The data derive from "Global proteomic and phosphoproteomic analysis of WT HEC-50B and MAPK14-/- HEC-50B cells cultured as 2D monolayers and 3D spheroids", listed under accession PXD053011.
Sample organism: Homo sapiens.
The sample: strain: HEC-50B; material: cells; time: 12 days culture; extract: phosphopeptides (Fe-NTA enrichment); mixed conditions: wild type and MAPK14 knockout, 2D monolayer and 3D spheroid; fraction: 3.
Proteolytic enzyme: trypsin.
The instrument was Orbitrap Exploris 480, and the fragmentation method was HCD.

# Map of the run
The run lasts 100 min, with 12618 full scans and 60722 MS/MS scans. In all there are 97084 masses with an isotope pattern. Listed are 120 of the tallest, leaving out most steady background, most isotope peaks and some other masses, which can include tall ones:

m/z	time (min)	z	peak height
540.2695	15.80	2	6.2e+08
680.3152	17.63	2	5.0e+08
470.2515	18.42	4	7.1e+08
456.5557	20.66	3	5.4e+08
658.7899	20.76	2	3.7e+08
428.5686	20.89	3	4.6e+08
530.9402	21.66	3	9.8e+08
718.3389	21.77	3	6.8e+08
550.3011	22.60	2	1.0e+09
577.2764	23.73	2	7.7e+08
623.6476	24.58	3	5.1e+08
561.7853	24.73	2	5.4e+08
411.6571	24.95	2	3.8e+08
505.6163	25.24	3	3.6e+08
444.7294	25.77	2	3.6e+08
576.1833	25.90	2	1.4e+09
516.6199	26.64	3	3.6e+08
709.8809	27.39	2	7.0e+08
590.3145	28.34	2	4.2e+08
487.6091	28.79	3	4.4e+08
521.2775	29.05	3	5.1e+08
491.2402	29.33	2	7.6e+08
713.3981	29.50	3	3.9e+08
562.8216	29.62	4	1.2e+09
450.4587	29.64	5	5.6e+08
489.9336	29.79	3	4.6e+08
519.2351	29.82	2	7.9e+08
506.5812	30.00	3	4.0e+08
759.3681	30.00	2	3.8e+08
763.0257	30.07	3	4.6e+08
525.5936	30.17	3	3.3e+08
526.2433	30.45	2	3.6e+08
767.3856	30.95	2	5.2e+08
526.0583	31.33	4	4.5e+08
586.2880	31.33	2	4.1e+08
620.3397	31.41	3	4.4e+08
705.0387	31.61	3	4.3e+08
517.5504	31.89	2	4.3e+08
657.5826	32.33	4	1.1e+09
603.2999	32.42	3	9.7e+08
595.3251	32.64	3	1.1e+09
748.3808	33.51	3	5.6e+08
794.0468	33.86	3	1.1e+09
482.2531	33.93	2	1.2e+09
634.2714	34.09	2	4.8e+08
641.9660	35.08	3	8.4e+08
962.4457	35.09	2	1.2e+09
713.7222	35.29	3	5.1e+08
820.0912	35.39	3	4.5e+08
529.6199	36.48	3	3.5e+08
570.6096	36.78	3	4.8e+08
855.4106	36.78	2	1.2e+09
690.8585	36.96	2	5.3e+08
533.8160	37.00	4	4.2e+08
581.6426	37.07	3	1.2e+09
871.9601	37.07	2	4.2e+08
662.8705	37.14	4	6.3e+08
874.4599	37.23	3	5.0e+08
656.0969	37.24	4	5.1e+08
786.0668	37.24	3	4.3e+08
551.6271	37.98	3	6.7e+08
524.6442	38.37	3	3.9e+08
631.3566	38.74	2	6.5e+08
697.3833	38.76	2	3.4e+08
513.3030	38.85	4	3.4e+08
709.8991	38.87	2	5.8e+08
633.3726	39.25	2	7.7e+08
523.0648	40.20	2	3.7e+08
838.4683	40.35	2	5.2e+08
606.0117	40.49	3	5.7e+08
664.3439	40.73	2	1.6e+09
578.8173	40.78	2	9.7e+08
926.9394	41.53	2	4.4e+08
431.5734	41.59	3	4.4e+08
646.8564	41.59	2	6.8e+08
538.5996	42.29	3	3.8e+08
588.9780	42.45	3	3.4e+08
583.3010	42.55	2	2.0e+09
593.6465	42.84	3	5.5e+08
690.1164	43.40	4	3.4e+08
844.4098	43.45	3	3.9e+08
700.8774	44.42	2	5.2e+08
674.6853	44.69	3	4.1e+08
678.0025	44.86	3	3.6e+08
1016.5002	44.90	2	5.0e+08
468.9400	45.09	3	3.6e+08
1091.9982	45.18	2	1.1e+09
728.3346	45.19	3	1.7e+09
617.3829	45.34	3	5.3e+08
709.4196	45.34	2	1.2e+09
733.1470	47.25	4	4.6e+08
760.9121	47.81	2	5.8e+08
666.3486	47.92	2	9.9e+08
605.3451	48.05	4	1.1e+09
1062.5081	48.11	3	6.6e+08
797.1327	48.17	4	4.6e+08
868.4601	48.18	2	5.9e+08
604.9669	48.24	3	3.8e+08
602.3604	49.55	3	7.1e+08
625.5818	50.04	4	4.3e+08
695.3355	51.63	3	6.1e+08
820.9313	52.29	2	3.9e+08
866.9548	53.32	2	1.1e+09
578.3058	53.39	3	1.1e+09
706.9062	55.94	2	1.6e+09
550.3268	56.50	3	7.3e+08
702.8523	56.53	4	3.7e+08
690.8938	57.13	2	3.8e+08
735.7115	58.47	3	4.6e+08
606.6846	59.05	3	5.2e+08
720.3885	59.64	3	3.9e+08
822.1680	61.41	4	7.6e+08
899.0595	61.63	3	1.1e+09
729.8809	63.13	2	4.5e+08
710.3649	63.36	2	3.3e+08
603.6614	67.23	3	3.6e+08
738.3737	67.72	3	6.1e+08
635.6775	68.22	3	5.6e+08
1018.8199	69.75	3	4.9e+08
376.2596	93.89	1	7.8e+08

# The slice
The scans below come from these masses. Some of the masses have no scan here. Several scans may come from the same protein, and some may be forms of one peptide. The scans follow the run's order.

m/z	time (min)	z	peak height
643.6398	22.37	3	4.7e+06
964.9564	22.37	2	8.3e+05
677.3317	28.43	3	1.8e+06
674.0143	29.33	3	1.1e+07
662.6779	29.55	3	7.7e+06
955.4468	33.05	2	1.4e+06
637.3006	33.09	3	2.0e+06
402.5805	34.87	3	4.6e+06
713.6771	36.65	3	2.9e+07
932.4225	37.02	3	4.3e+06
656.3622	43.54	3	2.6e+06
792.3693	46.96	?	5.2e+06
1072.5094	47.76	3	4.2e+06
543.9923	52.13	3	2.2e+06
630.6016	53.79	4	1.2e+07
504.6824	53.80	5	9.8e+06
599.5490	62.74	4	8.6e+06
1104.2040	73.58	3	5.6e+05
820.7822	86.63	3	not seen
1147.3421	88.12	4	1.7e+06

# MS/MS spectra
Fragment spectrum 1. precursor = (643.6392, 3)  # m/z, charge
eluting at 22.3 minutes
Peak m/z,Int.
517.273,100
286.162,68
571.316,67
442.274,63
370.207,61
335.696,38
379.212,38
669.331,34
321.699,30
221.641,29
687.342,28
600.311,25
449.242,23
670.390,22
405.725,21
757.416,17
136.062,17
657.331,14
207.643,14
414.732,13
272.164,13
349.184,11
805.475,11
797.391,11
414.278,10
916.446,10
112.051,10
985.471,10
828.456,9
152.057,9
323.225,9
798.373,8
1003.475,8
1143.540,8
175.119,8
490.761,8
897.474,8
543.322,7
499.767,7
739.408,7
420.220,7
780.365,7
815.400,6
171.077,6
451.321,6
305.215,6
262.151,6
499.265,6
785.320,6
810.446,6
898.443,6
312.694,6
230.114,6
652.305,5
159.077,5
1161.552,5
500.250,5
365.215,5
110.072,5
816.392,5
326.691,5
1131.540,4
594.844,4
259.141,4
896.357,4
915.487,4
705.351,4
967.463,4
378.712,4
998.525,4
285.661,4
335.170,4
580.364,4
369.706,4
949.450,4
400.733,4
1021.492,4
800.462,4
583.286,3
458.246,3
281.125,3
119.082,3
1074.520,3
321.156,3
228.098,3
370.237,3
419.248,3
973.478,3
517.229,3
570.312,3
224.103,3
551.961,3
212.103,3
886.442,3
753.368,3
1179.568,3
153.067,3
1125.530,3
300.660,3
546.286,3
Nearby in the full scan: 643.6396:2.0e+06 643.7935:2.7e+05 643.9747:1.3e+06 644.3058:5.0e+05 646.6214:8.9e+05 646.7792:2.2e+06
Assignment: [+304.2071]-HEVSASTQST[+79.9663]PASSR 98%
Protein: Spectrin beta chain, non-erythrocytic 1 (SPTBN1, Q01082)
Explained peaks: 110.072: imm H | 159.077: internal SA | 175.119: y1 | 212.103: internal TQ-H2O | 221.641: b1^2+ | 230.114: internal TQ | 259.141: y5^2+ | 262.151: y2 | 286.162: b2^2+ | 300.660: y6-H3PO4^2+ | 305.215: cleaved tag | 326.691: b3-H2O^2+ | 335.696: b3^2+ | 349.184: y3 | 370.207: b4-H2O^2+ | 379.212: b4^2+ | 405.725: b5-H2O^2+ | 414.278: a1 | 414.732: b5^2+ | 420.220: y4 | 442.274: b1 | 449.242: b6-H2O^2+ | 458.246: b6^2+ | 499.265: y5-H2O | 499.767: b7-H2O^2+ | 500.250: y5-NH3 | 517.273: y5 | 543.322: a2 | 571.316: b2 | 600.311: y6-H3PO4 | 670.390: b3 | 687.342: y7-H3PO4 | 739.408: b4-H2O | 757.416: b4 | 785.320: y7 | 800.462: a5 | 810.446: b5-H2O | 815.400: y8-H3PO4 | 828.456: b5 | 896.357: y8-NH3 | 897.474: b6-H2O | 915.487: b6 | 916.446: y9-H3PO4 | 998.525: b7-H2O | 1003.475: y10-H3PO4 | 1074.520: y11-H3PO4 | 1161.552: y12-H3PO4

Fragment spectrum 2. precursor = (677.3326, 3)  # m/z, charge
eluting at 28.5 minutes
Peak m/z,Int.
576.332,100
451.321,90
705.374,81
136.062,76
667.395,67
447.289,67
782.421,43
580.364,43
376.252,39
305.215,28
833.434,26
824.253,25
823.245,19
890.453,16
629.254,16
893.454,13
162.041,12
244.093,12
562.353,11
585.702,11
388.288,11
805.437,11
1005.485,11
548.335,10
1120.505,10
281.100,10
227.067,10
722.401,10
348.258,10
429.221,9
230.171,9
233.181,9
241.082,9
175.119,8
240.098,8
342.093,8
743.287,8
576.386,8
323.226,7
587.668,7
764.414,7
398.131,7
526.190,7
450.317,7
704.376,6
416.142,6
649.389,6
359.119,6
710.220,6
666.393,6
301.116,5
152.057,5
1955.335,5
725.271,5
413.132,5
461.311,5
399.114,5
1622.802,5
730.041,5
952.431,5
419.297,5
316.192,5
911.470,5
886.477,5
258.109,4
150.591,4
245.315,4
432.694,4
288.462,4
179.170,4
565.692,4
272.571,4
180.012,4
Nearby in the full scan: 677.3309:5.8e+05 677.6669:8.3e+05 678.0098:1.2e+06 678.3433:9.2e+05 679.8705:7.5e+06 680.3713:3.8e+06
Assignment: [+304.2071]-AAEEQGDDQDSEK[+304.2071] 99%
Protein: Heterogeneous nuclear ribonucleoprotein U-like protein 2 (HNRNPUL2, Q1KMD3)
Explained peaks: 240.098: internal EQ-H2O | 244.093: internal DQ | 258.109: internal EQ | 301.116: internal QGD | 305.215: cleaved tag | 348.258: a1 | 359.119: internal DDQ | 376.252: b1 | 416.142: internal QGDD | 419.297: a2 | 447.289: b2 | 451.321: y1 | 548.335: a3 | 562.353: y2-H2O | 576.332: b3 | 580.364: y2 | 649.389: y3-H2O | 667.395: y3 | 705.374: b4 | 764.414: y4-H2O | 782.421: y4 | 805.437: a5 | 833.434: b5 | 890.453: b6 | 893.454: y5-NH3 | 1005.485: b7 | 1120.505: b8

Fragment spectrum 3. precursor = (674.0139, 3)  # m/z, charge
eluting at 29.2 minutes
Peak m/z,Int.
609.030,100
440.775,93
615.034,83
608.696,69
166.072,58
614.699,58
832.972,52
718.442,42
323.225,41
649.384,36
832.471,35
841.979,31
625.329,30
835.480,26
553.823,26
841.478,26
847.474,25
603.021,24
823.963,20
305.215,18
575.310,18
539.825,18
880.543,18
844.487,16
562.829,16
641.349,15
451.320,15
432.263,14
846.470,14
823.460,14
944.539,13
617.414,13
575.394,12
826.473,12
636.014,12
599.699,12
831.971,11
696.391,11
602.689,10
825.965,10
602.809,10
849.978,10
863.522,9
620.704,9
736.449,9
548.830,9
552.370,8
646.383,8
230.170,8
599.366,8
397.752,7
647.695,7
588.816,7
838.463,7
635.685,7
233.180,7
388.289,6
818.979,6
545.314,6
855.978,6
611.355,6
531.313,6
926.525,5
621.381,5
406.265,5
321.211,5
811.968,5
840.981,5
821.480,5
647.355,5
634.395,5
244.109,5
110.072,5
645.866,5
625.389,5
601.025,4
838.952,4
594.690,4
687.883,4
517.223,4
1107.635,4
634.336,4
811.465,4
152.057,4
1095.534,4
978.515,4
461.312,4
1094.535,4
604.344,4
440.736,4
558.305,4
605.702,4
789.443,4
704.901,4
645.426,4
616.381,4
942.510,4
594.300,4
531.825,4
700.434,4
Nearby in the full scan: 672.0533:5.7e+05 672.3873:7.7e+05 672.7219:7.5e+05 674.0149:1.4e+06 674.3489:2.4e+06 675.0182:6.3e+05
Assignment: [+304.2071]-RRPPS[+79.9663]PEPS[+79.9663]TK[+304.2071] 80%; alternatively [+304.2071]-RRPPS[+79.9663]PEPST[+79.9663]K[+304.2071] 15%
Protein: Spectrin beta chain, non-erythrocytic 1 (SPTBN1, Q01082)
Explained peaks (top candidate): 305.215: cleaved tag | 397.752: b4-NH3^2+ | 406.265: b4^2+ | 440.775: b5-H3PO4^2+ | 451.320: y1 | 461.312: b1 | 552.370: y2 | 553.823: b7-H3PO4^2+ | 594.300: b7-NH3^2+ | 602.809: b7^2+ | 617.414: b2 | 621.381: y3-H3PO4 | 641.349: p-H3PO4^3+ | 718.442: y4-H3PO4 | 847.474: y5-H3PO4 | 880.543: b5-H3PO4 | 944.539: y6-H3PO4 | 978.515: b5

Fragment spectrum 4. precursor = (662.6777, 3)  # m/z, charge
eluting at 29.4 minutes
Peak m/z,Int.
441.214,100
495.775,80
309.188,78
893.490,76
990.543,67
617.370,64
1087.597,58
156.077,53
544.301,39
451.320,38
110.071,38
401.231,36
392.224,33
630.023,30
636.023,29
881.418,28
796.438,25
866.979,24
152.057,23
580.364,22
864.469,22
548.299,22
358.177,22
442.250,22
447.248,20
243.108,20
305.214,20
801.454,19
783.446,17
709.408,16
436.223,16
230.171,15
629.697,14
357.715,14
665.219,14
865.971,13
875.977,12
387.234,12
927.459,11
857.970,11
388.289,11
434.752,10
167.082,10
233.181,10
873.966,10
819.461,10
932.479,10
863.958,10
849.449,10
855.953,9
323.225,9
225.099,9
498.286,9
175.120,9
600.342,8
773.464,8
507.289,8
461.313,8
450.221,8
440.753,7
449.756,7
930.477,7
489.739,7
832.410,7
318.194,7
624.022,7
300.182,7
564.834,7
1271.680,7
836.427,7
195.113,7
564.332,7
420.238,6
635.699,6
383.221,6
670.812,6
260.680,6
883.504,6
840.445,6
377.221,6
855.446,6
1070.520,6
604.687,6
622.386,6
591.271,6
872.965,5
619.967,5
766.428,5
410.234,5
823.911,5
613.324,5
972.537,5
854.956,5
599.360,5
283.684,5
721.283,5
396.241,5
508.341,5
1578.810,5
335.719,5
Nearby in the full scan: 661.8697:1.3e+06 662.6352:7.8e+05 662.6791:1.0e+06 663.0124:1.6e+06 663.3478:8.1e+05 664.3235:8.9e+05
Assignment: [+304.2071]-RSS[+79.9663]PSPPPSEEK[+304.2071] 90%; alternatively [+304.2071]-RS[+79.9663]SPSPPPSEEK[+304.2071] 5%
Protein: Sorting nexin-11 (SNX11, Q9Y5W9)
Explained peaks (top candidate): 195.113: internal PP | 305.214: cleaved tag | 309.188: b3-H3PO4^2+ | 357.715: b4-H3PO4^2+ | 358.177: b3^2+ | 401.231: b5-H3PO4^2+ | 441.214: b5-H2O^2+ | 447.248: y5^2+ | 449.756: b6-H3PO4^2+ | 450.221: b5^2+ | 451.320: y1 | 461.313: b1 | 489.739: b6-H2O^2+ | 495.775: y6^2+ | 498.286: b7-H3PO4^2+ | 544.301: y7^2+ | 580.364: y2 | 617.370: b3-H3PO4 | 630.023: p-H3PO4^3+ | 709.408: y3 | 796.438: y4 | 801.454: b5-H3PO4 | 881.418: b5-H2O | 893.490: y5 | 972.537: y6-H2O | 990.543: y6 | 1087.597: y7 | 1271.680: y9

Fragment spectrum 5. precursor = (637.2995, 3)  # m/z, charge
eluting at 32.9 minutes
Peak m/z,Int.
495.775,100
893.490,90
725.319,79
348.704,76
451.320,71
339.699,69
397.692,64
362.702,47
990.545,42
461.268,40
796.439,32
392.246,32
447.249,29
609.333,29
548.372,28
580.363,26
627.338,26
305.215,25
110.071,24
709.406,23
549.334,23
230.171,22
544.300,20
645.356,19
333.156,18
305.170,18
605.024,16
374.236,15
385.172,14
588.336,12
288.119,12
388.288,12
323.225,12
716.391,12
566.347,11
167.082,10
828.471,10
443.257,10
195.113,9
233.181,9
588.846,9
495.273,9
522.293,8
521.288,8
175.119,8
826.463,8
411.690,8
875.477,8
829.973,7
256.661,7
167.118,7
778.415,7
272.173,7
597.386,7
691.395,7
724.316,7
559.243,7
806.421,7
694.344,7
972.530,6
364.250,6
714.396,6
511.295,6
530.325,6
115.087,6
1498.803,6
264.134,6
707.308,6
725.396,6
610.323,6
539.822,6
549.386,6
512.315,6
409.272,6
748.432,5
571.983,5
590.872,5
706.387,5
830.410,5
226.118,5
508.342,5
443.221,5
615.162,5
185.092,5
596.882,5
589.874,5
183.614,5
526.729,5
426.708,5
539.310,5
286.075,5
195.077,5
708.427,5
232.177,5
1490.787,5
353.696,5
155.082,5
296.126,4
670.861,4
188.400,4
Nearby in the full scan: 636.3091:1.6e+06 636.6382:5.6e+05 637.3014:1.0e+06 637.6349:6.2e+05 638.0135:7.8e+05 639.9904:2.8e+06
Relative to scan 4, this peptide measures about 76.13 Da lighter. Recurring here: scan 4's y2, y3, y4, y5, y5^2+, y6, y6^2+ and y7^2+.
Assignment: [+304.2071]-SS[+79.9663]PS[+79.9663]PPPSEEK[+304.2071] 95%
Protein: Sorting nexin-11 (SNX11, Q9Y5W9)
Explained peaks: 167.082: internal PS-H2O | 167.118: internal PP-CO | 185.092: internal PS | 195.113: internal PP | 305.215: cleaved tag | 364.250: a1 | 392.246: b1 | 447.249: y5^2+ | 451.320: y1 | 461.268: b2-H3PO4 | 495.775: y6^2+ | 544.300: y7^2+ | 559.243: b2 | 580.363: y2 | 627.338: y9-H3PO4^2+ | 691.395: y3-H2O | 709.406: y3 | 725.319: b4-H3PO4 | 796.439: y4 | 875.477: y5-H2O | 893.490: y5 | 972.530: y6-H2O | 990.545: y6

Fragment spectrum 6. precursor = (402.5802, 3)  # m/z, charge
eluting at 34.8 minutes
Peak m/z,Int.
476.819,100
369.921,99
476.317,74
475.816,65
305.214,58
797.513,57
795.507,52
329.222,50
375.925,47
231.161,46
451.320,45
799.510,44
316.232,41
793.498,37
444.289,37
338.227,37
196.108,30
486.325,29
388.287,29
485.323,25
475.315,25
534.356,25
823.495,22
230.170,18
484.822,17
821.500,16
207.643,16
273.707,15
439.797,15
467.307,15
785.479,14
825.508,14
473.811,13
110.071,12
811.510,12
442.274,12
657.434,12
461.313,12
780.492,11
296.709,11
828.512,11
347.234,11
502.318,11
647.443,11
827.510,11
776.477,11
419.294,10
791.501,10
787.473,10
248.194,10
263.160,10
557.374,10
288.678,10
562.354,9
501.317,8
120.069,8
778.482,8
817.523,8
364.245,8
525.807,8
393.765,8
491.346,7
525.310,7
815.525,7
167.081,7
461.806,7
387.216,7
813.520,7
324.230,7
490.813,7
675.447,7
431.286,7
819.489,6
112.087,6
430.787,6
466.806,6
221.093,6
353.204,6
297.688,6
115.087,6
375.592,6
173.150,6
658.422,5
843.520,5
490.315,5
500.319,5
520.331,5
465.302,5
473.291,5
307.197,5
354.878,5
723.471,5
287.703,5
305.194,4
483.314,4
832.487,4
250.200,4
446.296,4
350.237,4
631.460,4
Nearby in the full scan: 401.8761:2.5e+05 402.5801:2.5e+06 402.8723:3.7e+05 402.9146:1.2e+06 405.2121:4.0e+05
Assignment: not identified

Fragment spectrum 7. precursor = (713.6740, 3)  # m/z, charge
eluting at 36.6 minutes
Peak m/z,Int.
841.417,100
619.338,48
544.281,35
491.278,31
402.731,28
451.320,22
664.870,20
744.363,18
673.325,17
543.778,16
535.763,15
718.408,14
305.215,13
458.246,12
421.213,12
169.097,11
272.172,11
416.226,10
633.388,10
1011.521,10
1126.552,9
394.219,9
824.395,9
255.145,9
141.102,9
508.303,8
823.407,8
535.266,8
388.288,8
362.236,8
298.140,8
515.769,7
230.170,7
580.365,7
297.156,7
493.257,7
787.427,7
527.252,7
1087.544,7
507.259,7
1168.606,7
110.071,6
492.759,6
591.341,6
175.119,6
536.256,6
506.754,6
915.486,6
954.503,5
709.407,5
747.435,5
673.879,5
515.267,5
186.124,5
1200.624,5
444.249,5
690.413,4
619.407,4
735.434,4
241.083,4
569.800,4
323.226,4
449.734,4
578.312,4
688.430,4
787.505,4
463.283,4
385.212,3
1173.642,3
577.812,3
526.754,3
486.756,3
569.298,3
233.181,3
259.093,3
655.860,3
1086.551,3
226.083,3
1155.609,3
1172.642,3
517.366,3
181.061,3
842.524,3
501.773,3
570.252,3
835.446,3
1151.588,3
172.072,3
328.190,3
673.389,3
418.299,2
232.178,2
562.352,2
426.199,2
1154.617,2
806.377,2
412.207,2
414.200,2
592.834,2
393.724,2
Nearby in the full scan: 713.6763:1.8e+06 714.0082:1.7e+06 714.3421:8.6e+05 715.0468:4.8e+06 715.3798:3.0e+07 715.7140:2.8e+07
Assignment: [+304.2071]-GEQVS[+79.9663]QN[+0.9840]GLPAEQGSPR 90%
Protein: Spectrin beta chain, non-erythrocytic 1 (SPTBN1, Q01082)
Explained peaks: 141.102: internal PA-CO | 169.097: internal PA | 175.119: y1 | 255.145: y2-NH3 | 272.172: y2 | 298.140: internal PAE | 305.215: cleaved tag | 362.236: b1 | 412.207: y8-H2O^2+ | 414.200: internal QN[+0.9840]GL | 416.226: y4 | 421.213: y8^2+ | 426.199: internal PAEQ | 463.283: a2 | 491.278: b2 | 527.252: y5-NH3 | 544.281: y5 | 570.252: internal PAEQGS | 591.341: a3 | 619.338: b3 | 673.325: y6 | 690.413: a4 | 718.408: b4 | 744.363: y7 | 787.427: b5-H3PO4 | 823.407: y8-H2O | 824.395: y8-NH3 | 841.417: y8 | 915.486: b6-H3PO4 | 954.503: y9 | 1011.521: y10 | 1087.544: b8-H3PO4 | 1126.552: y11 | 1200.624: b9-H3PO4

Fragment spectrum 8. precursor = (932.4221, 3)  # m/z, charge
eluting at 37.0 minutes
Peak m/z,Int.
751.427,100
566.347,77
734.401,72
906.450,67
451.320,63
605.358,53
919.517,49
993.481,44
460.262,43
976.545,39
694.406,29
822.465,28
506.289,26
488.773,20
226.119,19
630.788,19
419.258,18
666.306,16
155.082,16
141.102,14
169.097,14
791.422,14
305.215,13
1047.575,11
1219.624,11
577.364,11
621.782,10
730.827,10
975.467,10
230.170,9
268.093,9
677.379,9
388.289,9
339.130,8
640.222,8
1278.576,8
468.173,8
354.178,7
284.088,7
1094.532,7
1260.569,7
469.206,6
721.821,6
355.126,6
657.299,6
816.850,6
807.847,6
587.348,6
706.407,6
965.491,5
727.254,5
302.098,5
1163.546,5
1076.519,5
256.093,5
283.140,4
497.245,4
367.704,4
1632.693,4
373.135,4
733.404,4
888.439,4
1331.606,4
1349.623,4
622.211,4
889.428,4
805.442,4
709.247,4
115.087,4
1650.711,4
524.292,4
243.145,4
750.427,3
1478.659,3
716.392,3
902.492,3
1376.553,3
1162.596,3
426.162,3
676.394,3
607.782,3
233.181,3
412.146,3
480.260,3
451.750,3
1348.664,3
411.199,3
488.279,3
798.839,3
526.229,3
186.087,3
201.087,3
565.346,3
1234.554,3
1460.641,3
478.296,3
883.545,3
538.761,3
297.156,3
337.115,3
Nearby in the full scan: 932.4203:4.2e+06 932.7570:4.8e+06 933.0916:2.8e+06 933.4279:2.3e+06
Assignment: [+304.2071]-NSVEGDSTS[+79.9663]DAEGDAGPAGQDK[+304.2071] 90%; alternatively [+304.2071]-NSVEGDST[+79.9663]SDAEGDAGPAGQDK[+304.2071] 10%
Protein: Isoform 2 of TRAF3-interacting protein 1 (TRAF3IP1, Q8TDR0-2)
Explained peaks (top candidate): 141.102: internal PA-CO | 155.082: internal GP | 169.097: internal PA | 186.087: internal GQ | 201.087: internal AE | 226.119: internal AGP | 283.140: internal GPAG | 284.088: internal EGD-H2O | 297.156: internal AGPA | 302.098: internal EGD | 305.215: cleaved tag | 354.178: internal PAGQ | 367.704: y4-NH3^2+ | 373.135: internal DAEG | 419.258: b1 | 451.320: y1 | 451.750: y6-NH3^2+ | 460.262: y6^2+ | 469.206: internal PAGQD | 478.296: a2 | 480.260: y7-NH3^2+ | 488.279: b2-H2O | 488.773: y7^2+ | 506.289: b2 | 524.292: y8^2+ | 566.347: y2 | 577.364: a3 | 587.348: b3-H2O | 605.358: b3 | 676.394: y3-H2O | 677.379: y3-NH3 | 694.406: y3 | 706.407: a4 | 716.392: b4-H2O | 734.401: b4 | 751.427: y4 | 791.422: b5 | 805.442: y5-NH3 | 822.465: y5 | 888.439: b6-H2O | 889.428: b6-NH3 | 902.492: y6-NH3 | 906.450: b6 | 919.517: y6 | 965.491: a7 | 975.467: b7-H2O | 976.545: y7 | 993.481: b7 | 1047.575: y8 | 1076.519: b8-H2O | 1094.532: b8 | 1162.596: y9 | 1163.546: b9-H3PO4 | 1219.624: y10 | 1278.576: b10-H3PO4 | 1348.664: y11 | 1349.623: b11-H3PO4 | 1376.553: b10 | 1478.659: b12-H3PO4 | 1650.711: b14-H3PO4

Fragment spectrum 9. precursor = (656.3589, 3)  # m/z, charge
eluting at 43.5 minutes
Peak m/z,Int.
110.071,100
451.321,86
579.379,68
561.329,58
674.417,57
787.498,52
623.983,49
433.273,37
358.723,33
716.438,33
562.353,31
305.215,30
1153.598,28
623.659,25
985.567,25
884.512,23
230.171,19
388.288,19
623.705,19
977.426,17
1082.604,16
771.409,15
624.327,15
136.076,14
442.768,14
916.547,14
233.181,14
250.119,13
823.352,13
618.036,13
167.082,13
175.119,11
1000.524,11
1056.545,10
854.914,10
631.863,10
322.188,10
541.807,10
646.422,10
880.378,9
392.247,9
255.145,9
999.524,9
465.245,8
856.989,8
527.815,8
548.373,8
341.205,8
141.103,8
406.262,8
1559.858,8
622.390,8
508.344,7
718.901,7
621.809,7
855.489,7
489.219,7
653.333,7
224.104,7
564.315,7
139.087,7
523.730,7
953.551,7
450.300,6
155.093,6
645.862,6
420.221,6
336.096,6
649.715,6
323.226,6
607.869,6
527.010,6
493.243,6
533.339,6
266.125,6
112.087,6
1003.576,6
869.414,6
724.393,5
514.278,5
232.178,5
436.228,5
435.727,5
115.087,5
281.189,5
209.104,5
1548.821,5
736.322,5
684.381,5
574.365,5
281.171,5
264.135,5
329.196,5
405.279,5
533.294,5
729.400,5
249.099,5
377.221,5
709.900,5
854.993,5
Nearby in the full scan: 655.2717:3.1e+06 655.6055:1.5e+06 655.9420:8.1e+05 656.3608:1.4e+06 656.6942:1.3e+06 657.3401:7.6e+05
Assignment: [+304.2071]-QQLLES[+79.9663]PAHQK[+304.2071] 99%
Protein: Calmodulin-regulated spectrin-associated protein 1 (CAMSAP1, Q5T5Y3)
Explained peaks: 110.071: imm H | 209.104: internal AH | 266.125: internal HQ | 305.215: cleaved tag | 336.096: internal S[+79.9663]PA | 358.723: y3^2+ | 405.279: a1 | 433.273: b1 | 442.768: y5^2+ | 451.321: y1 | 533.339: a2 | 561.329: b2 | 562.353: y2-NH3 | 579.379: y2 | 623.705: p-H3PO4^3+ | 645.862: b9-H3PO4^2+ | 646.422: a3 | 674.417: b3 | 716.438: y3 | 787.498: b4 | 916.547: b5 | 953.551: y6-H3PO4 | 985.567: b6-H3PO4

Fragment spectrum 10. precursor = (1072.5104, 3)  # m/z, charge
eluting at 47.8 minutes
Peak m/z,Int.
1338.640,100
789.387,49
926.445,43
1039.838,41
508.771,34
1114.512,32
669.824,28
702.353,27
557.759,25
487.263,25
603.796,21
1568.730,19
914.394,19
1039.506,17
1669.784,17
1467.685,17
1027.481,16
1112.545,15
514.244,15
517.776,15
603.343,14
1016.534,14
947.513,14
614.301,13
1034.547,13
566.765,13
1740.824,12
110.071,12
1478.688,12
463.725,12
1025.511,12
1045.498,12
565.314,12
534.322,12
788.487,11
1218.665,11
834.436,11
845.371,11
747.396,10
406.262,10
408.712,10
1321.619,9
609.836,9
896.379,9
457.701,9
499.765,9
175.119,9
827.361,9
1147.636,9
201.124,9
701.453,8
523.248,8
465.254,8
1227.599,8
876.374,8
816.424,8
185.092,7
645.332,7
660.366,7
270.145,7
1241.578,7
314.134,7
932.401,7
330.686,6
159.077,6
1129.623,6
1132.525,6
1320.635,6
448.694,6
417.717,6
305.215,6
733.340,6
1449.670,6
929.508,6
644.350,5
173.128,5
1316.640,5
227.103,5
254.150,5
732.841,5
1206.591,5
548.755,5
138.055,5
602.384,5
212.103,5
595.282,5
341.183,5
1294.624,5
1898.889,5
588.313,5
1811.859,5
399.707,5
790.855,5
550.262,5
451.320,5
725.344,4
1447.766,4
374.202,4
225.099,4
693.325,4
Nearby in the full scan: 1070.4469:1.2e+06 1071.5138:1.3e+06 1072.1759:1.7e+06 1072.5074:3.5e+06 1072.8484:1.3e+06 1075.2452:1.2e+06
Assignment: [+304.2071]-TQS[+79.9663]GSSLSLASAATTEPESVHSGGTPSQR picked at isotope +1 98%
Protein: Calmodulin-regulated spectrin-associated protein 1 (CAMSAP1, Q5T5Y3)
Explained peaks: 110.071: imm H | 159.077: internal AS | 173.128: internal SL-CO | 175.119: y1 | 185.092: internal PS | 201.124: internal SL | 225.099: internal HS | 227.103: internal EP | 305.215: cleaved tag | 314.134: internal PES | 406.262: b1 | 463.725: y9^2+ | 487.263: y4 | 534.322: b2 | 550.262: internal PESVH | 588.313: y5 | 603.343: b3-H3PO4 | 645.332: y6 | 660.366: b4-H3PO4 | 669.824: y13^2+ | 702.353: y7 | 725.344: y14-H2O^2+ | 747.396: b5-H3PO4 | 789.387: y8 | 827.361: b5-H2O | 834.436: b6-H3PO4 | 845.371: b5 | 914.394: b6-H2O | 926.445: y9 | 932.401: b6 | 947.513: b7-H3PO4 | 1025.511: y10 | 1027.481: b7-H2O | 1034.547: b8-H3PO4 | 1045.498: b7 | 1112.545: y11 | 1114.512: b8-H2O | 1132.525: b8 | 1147.636: b9-H3PO4 | 1218.665: b10-H3PO4 | 1227.599: b9-H2O | 1241.578: y12 | 1316.640: b10 | 1320.635: y13-H2O | 1321.619: y13-NH3 | 1338.640: y13 | 1447.766: b13-H3PO4 | 1449.670: y14-H2O | 1467.685: y14 | 1568.730: y15 | 1669.784: y16 | 1740.824: y17 | 1811.859: y18 | 1898.889: y19

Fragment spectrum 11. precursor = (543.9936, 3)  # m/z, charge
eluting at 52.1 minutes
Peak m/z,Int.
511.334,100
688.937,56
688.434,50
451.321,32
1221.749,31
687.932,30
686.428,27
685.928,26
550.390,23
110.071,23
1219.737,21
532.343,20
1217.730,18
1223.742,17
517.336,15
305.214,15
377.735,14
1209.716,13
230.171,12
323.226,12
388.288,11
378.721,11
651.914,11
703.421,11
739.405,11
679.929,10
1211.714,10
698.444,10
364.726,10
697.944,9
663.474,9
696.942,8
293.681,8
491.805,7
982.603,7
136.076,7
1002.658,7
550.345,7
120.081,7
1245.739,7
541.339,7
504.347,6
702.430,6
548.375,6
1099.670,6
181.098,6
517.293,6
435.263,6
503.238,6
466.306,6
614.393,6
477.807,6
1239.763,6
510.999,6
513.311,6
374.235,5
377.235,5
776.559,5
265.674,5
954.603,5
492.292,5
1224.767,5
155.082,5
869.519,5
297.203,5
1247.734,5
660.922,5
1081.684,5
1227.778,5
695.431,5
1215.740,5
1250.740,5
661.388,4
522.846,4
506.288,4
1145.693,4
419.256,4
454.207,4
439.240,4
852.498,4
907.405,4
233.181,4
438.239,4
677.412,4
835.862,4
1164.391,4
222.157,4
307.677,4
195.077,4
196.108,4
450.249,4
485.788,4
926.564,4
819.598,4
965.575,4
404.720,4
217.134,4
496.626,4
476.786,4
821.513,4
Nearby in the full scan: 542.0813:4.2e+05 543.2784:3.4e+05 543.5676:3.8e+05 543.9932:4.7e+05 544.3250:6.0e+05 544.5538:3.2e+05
Assignment: [+304.2071]-NLSHIYFK[+304.2071] 45%
Protein: Relaxin receptor 1 (RXFP1, Q9HBX9) (or a close relative), if the peptide is right
Explained peaks: 110.071: imm H | 120.081: imm F | 136.076: imm Y | 305.214: cleaved tag | 378.721: b4^2+ | 419.256: b1 | 435.263: b5^2+ | 451.321: y1 | 504.347: a2 | 532.343: b2 | 739.405: b4-NH3 | 852.498: b5-NH3 | 869.519: b5 | 1211.714: y7

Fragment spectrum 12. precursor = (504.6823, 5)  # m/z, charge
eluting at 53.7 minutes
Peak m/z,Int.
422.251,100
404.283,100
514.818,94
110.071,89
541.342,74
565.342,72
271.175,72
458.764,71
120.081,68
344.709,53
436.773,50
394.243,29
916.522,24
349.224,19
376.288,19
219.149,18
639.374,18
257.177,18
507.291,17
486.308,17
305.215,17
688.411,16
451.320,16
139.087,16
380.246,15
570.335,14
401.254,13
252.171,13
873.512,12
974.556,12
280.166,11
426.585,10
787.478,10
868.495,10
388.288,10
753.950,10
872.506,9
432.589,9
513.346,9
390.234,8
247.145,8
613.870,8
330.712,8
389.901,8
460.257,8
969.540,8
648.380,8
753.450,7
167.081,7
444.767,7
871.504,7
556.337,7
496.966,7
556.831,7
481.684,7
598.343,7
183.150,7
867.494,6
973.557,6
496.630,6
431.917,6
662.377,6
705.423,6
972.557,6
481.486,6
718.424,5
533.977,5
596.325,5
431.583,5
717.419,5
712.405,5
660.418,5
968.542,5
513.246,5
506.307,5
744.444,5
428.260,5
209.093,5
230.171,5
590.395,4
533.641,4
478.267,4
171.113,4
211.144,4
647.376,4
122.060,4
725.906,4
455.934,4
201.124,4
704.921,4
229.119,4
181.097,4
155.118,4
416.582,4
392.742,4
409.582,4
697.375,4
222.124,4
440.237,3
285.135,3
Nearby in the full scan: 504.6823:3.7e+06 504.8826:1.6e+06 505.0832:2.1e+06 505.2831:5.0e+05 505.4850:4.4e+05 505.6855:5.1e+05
Assignment: [+304.2071]-VHFVEPLS[+79.9663]PTGVAGHRK[+304.2071] 99%
Protein: Calmodulin-regulated spectrin-associated protein 1 (CAMSAP1, Q5T5Y3)
Explained peaks: 110.071: imm H | 120.081: imm F | 171.113: internal VA | 183.150: internal PL-CO | 201.124: internal VE-CO | 211.144: internal PL | 219.149: internal FV-CO | 229.119: internal VE | 247.145: internal FV | 271.175: b2^2+ | 285.135: internal HF | 305.215: cleaved tag | 344.709: b3^2+ | 376.288: a1 | 392.742: y4-NH3^2+ | 394.243: b4^2+ | 401.254: y4^2+ | 404.283: b1 | 409.582: y9^3+ | 428.260: y5-NH3^2+ | 436.773: y5^2+ | 451.320: y1 | 458.764: b5^2+ | 486.308: y6^2+ | 506.307: y7-NH3^2+ | 507.291: b6^2+ | 513.246: internal HFVE | 513.346: a2 | 514.818: y7^2+ | 541.342: b2 | 556.337: y8-H2O^2+ | 556.831: y8-NH3^2+ | 565.342: y8^2+ | 590.395: y2-NH3 | 598.343: b8-H3PO4^2+ | 613.870: y9^2+ | 648.380: y10-H3PO4^2+ | 660.418: a3 | 688.411: b3 | 697.375: y10^2+ | 704.921: y11-H3PO4^2+ | 705.423: y11-H3PO4^2+ iso1 | 725.906: b11-H3PO4^2+ | 753.450: y12-H3PO4^2+ | 753.950: y12-H3PO4^2+ iso1 | 787.478: b4 | 916.522: b5

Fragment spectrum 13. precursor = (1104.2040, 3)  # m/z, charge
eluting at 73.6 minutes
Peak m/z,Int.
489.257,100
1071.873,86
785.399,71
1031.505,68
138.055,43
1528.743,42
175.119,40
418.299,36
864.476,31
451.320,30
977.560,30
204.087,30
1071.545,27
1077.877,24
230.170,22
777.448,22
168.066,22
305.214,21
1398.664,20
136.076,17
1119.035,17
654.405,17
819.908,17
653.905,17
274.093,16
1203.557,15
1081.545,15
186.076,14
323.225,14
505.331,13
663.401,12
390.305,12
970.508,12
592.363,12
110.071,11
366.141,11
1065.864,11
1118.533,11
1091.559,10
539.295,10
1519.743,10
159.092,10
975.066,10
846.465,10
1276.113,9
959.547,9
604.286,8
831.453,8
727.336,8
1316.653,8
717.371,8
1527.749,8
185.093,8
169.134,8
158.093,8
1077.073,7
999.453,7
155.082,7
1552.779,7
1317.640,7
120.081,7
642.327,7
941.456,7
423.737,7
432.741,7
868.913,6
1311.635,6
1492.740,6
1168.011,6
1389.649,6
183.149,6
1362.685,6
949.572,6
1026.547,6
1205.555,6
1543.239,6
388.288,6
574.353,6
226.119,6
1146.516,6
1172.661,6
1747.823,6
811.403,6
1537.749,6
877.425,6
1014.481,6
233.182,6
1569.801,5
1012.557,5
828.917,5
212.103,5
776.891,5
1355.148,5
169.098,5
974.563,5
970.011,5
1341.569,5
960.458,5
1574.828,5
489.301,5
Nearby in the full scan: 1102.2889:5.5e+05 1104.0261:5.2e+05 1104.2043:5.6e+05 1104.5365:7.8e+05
Assignment: [+304.2071]-LSSANSLPAGEQDS[+79.9663]PRLGDAGWLDWQR 99%
Protein: Rho GTPase-activating protein 6 (ARHGAP6, O43182)
Explained peaks: 158.093: y1-NH3 | 159.092: imm W | 169.098: internal PA | 175.119: y1 | 226.119: internal PAG | 305.214: cleaved tag | 390.305: a1 | 418.299: b1 | 489.257: y3 | 505.331: b2 | 539.295: internal PRLGD | 574.353: b3-H2O | 592.363: b3 | 604.286: y4 | 663.401: b4 | 717.371: y5 | 776.891: y13-NH3^2+ | 777.448: b5 | 785.399: y13^2+ | 819.908: y14-H3PO4^2+ | 846.465: b6-H2O | 864.476: b6 | 877.425: y15-H3PO4^2+ | 941.456: y16-H3PO4^2+ | 959.547: b7-H2O | 977.560: b7 | 1014.481: y8-NH3 | 1031.505: y8 | 1071.545: p-H3PO4^3+ | 1071.873: p-H3PO4^3+ iso1 | 1091.559: b19-H3PO4^2+ | 1118.533: y20-H3PO4^2+ | 1119.035: y20-H3PO4^2+ iso1 | 1203.557: y10 | 1362.685: b24-H3PO4^2+ | 1519.743: b26-H3PO4^2+ | 1552.779: y13-NH3 | 1569.801: y13

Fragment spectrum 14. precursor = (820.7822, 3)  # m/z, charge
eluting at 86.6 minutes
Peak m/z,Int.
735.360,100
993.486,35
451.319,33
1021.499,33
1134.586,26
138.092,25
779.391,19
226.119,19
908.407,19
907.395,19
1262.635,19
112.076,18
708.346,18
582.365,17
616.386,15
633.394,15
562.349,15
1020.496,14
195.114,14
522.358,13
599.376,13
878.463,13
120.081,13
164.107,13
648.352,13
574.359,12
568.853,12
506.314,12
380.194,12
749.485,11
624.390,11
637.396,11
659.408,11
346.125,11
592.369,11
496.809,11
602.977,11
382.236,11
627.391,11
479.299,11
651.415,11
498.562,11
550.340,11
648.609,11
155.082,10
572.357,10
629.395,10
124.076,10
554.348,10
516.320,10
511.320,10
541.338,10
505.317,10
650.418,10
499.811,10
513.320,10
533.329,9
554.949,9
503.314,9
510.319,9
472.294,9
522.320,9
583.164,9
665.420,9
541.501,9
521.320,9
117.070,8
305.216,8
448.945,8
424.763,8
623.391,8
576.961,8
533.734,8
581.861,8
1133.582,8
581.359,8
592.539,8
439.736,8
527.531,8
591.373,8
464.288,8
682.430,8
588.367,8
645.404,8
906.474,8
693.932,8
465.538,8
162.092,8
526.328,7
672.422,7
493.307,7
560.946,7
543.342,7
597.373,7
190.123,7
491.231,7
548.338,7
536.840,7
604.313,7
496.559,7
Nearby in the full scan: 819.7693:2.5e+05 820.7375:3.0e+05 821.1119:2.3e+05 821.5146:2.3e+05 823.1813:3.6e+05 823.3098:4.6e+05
Assignment: [+304.2071]-EVDMVDITEDFLVQAK[+304.2071] 99%
Protein: N-terminal Xaa-Pro-Lys N-methyltransferase 1 (NTMT1, Q9BV86)
Explained peaks: 120.081: imm F | 305.216: cleaved tag | 451.319: y1 | 496.809: y6-NH3^2+ | 505.317: y6^2+ | 522.358: y2 | 533.329: b2 | 633.394: y3-NH3 | 648.352: b3 | 650.418: y3 | 749.485: y4 | 779.391: b4 | 878.463: b5 | 993.486: b6

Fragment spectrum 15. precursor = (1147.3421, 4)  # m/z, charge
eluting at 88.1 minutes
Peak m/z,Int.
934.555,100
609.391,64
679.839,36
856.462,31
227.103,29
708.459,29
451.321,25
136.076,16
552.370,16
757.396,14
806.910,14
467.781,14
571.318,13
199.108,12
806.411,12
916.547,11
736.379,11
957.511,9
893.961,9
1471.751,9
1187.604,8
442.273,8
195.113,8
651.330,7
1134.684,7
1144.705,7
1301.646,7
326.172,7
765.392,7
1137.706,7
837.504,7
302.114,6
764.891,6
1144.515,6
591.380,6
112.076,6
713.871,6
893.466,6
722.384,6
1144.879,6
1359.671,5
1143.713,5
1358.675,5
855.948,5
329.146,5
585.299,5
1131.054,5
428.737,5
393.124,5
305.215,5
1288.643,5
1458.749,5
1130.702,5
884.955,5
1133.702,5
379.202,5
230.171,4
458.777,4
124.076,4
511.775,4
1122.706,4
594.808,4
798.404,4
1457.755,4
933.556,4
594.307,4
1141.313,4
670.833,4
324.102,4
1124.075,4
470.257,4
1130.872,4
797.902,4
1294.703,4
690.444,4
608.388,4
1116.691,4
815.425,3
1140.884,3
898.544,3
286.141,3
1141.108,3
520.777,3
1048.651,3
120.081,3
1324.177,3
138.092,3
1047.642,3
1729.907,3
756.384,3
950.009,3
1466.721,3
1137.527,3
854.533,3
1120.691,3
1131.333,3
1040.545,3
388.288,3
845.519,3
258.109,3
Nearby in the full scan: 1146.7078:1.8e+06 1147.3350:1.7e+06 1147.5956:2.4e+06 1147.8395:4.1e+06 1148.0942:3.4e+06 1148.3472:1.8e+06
Assignment: [+304.2071]-HEWVTTENGIGTVGISNFAQEALGDVVYC[+57.0215]SLPEVGTK[+304.2071] 99%
Protein: Glycine cleavage system H protein, mitochondrial (GCSH, P23434)
Explained peaks: 120.081: imm F | 136.076: imm Y | 199.108: internal PE-CO | 227.103: internal PE | 258.109: internal QE | 286.141: internal LGD | 305.215: cleaved tag | 324.102: internal YC[+57.0215] | 326.172: internal PEV | 329.146: internal AQE | 379.202: b3^2+ | 428.737: b4^2+ | 442.273: b1 | 451.321: y1 | 458.777: y6-H2O^2+ | 467.781: y6^2+ | 470.257: b5-H2O^2+ | 520.777: b6-H2O^2+ | 552.370: y2 | 571.318: b2 | 585.299: b7-H2O^2+ | 591.380: y3-H2O | 594.307: b7^2+ | 594.808: b7^2+ iso1 | 609.391: y3 | 651.330: b8^2+ | 670.833: b9-H2O^2+ | 679.839: b9^2+ | 690.444: y4-H2O | 708.459: y4 | 736.379: b10^2+ | 756.384: b11-NH3^2+ | 757.396: b3 | 764.891: b11^2+ | 765.392: b11^2+ iso1 | 806.411: b12-H2O^2+ | 806.910: b12-NH3^2+ | 837.504: y5 | 855.948: b13-H2O^2+ | 856.462: b4 | 884.955: b14-NH3^2+ | 893.466: b14^2+ | 893.961: b14^2+ iso1 | 916.547: y6-H2O | 934.555: y6 | 950.009: b15^2+ | 957.511: b5 | 1040.545: b6-H2O | 1047.642: y7 | 1048.651: y7 iso1 | 1124.075: b18^2+ | 1134.684: y8 | 1187.604: b7 | 1294.703: y9 | 1301.646: b8 | 1358.675: b9 | 1359.671: b9 iso1 | 1457.755: y10 | 1458.749: y10 iso1 | 1471.751: b10

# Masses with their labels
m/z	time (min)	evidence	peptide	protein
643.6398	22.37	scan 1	[+304.2071]-HEVSASTQST[+79.9663]PASSR	SPTBN1
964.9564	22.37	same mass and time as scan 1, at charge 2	[+304.2071]-HEVSASTQST[+79.9663]PASSR	SPTBN1
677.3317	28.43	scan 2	[+304.2071]-AAEEQGDDQDSEK[+304.2071]	HNRNPUL2
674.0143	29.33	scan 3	[+304.2071]-RRPPS[+79.9663]PEPS[+79.9663]TK[+304.2071] (site uncertain)	SPTBN1
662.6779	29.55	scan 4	[+304.2071]-RSS[+79.9663]PSPPPSEEK[+304.2071] (site uncertain)	SNX11
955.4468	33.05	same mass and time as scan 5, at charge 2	[+304.2071]-SS[+79.9663]PS[+79.9663]PPPSEEK[+304.2071]	SNX11
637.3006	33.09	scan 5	[+304.2071]-SS[+79.9663]PS[+79.9663]PPPSEEK[+304.2071]	SNX11
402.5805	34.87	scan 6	unassigned	-
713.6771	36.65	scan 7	[+304.2071]-GEQVS[+79.9663]QN[+0.9840]GLPAEQGSPR	SPTBN1
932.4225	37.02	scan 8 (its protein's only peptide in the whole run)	[+304.2071]-NSVEGDSTS[+79.9663]DAEGDAGPAGQDK[+304.2071] (site uncertain)	TRAF3IP1 (rests on one peptide)
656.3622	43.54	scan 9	[+304.2071]-QQLLES[+79.9663]PAHQK[+304.2071]	CAMSAP1
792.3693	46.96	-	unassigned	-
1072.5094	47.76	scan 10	[+304.2071]-TQS[+79.9663]GSSLSLASAATTEPESVHSGGTPSQR picked at isotope +1	CAMSAP1
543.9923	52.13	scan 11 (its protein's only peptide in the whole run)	[+304.2071]-NLSHIYFK[+304.2071] (only a guess)	RXFP1 (or a close relative), if the peptide is right (rests on one peptide)
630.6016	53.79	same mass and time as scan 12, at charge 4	[+304.2071]-VHFVEPLS[+79.9663]PTGVAGHRK[+304.2071]	CAMSAP1
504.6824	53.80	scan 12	[+304.2071]-VHFVEPLS[+79.9663]PTGVAGHRK[+304.2071]	CAMSAP1
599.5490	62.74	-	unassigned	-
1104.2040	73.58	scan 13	[+304.2071]-LSSANSLPAGEQDS[+79.9663]PRLGDAGWLDWQR	ARHGAP6
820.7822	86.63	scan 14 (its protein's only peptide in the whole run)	[+304.2071]-EVDMVDITEDFLVQAK[+304.2071]	NTMT1 (rests on one peptide)
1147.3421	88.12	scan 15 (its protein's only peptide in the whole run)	[+304.2071]-HEWVTTENGIGTVGISNFAQEALGDVVYC[+57.0215]SLPEVGTK[+304.2071]	GCSH (rests on one peptide)

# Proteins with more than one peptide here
- Scans 1, 3 and 7: 3 peptides of Spectrin beta chain, non-erythrocytic 1 (SPTBN1, Q01082). These scans cover residues 2098-2108, 2124-2140 and 2311-2325 of its 2364 residues.
- Scans 4 and 5: 2 peptides of Sorting nexin-11 (SNX11, Q9Y5W9). These scans cover residues 190-201 of its 270 residues.
- Scans 9, 10 and 12: 3 peptides of Calmodulin-regulated spectrin-associated protein 1 (CAMSAP1, Q5T5Y3). These scans cover residues 212-222, 1073-1089 and 1396-1424 of its 1602 residues.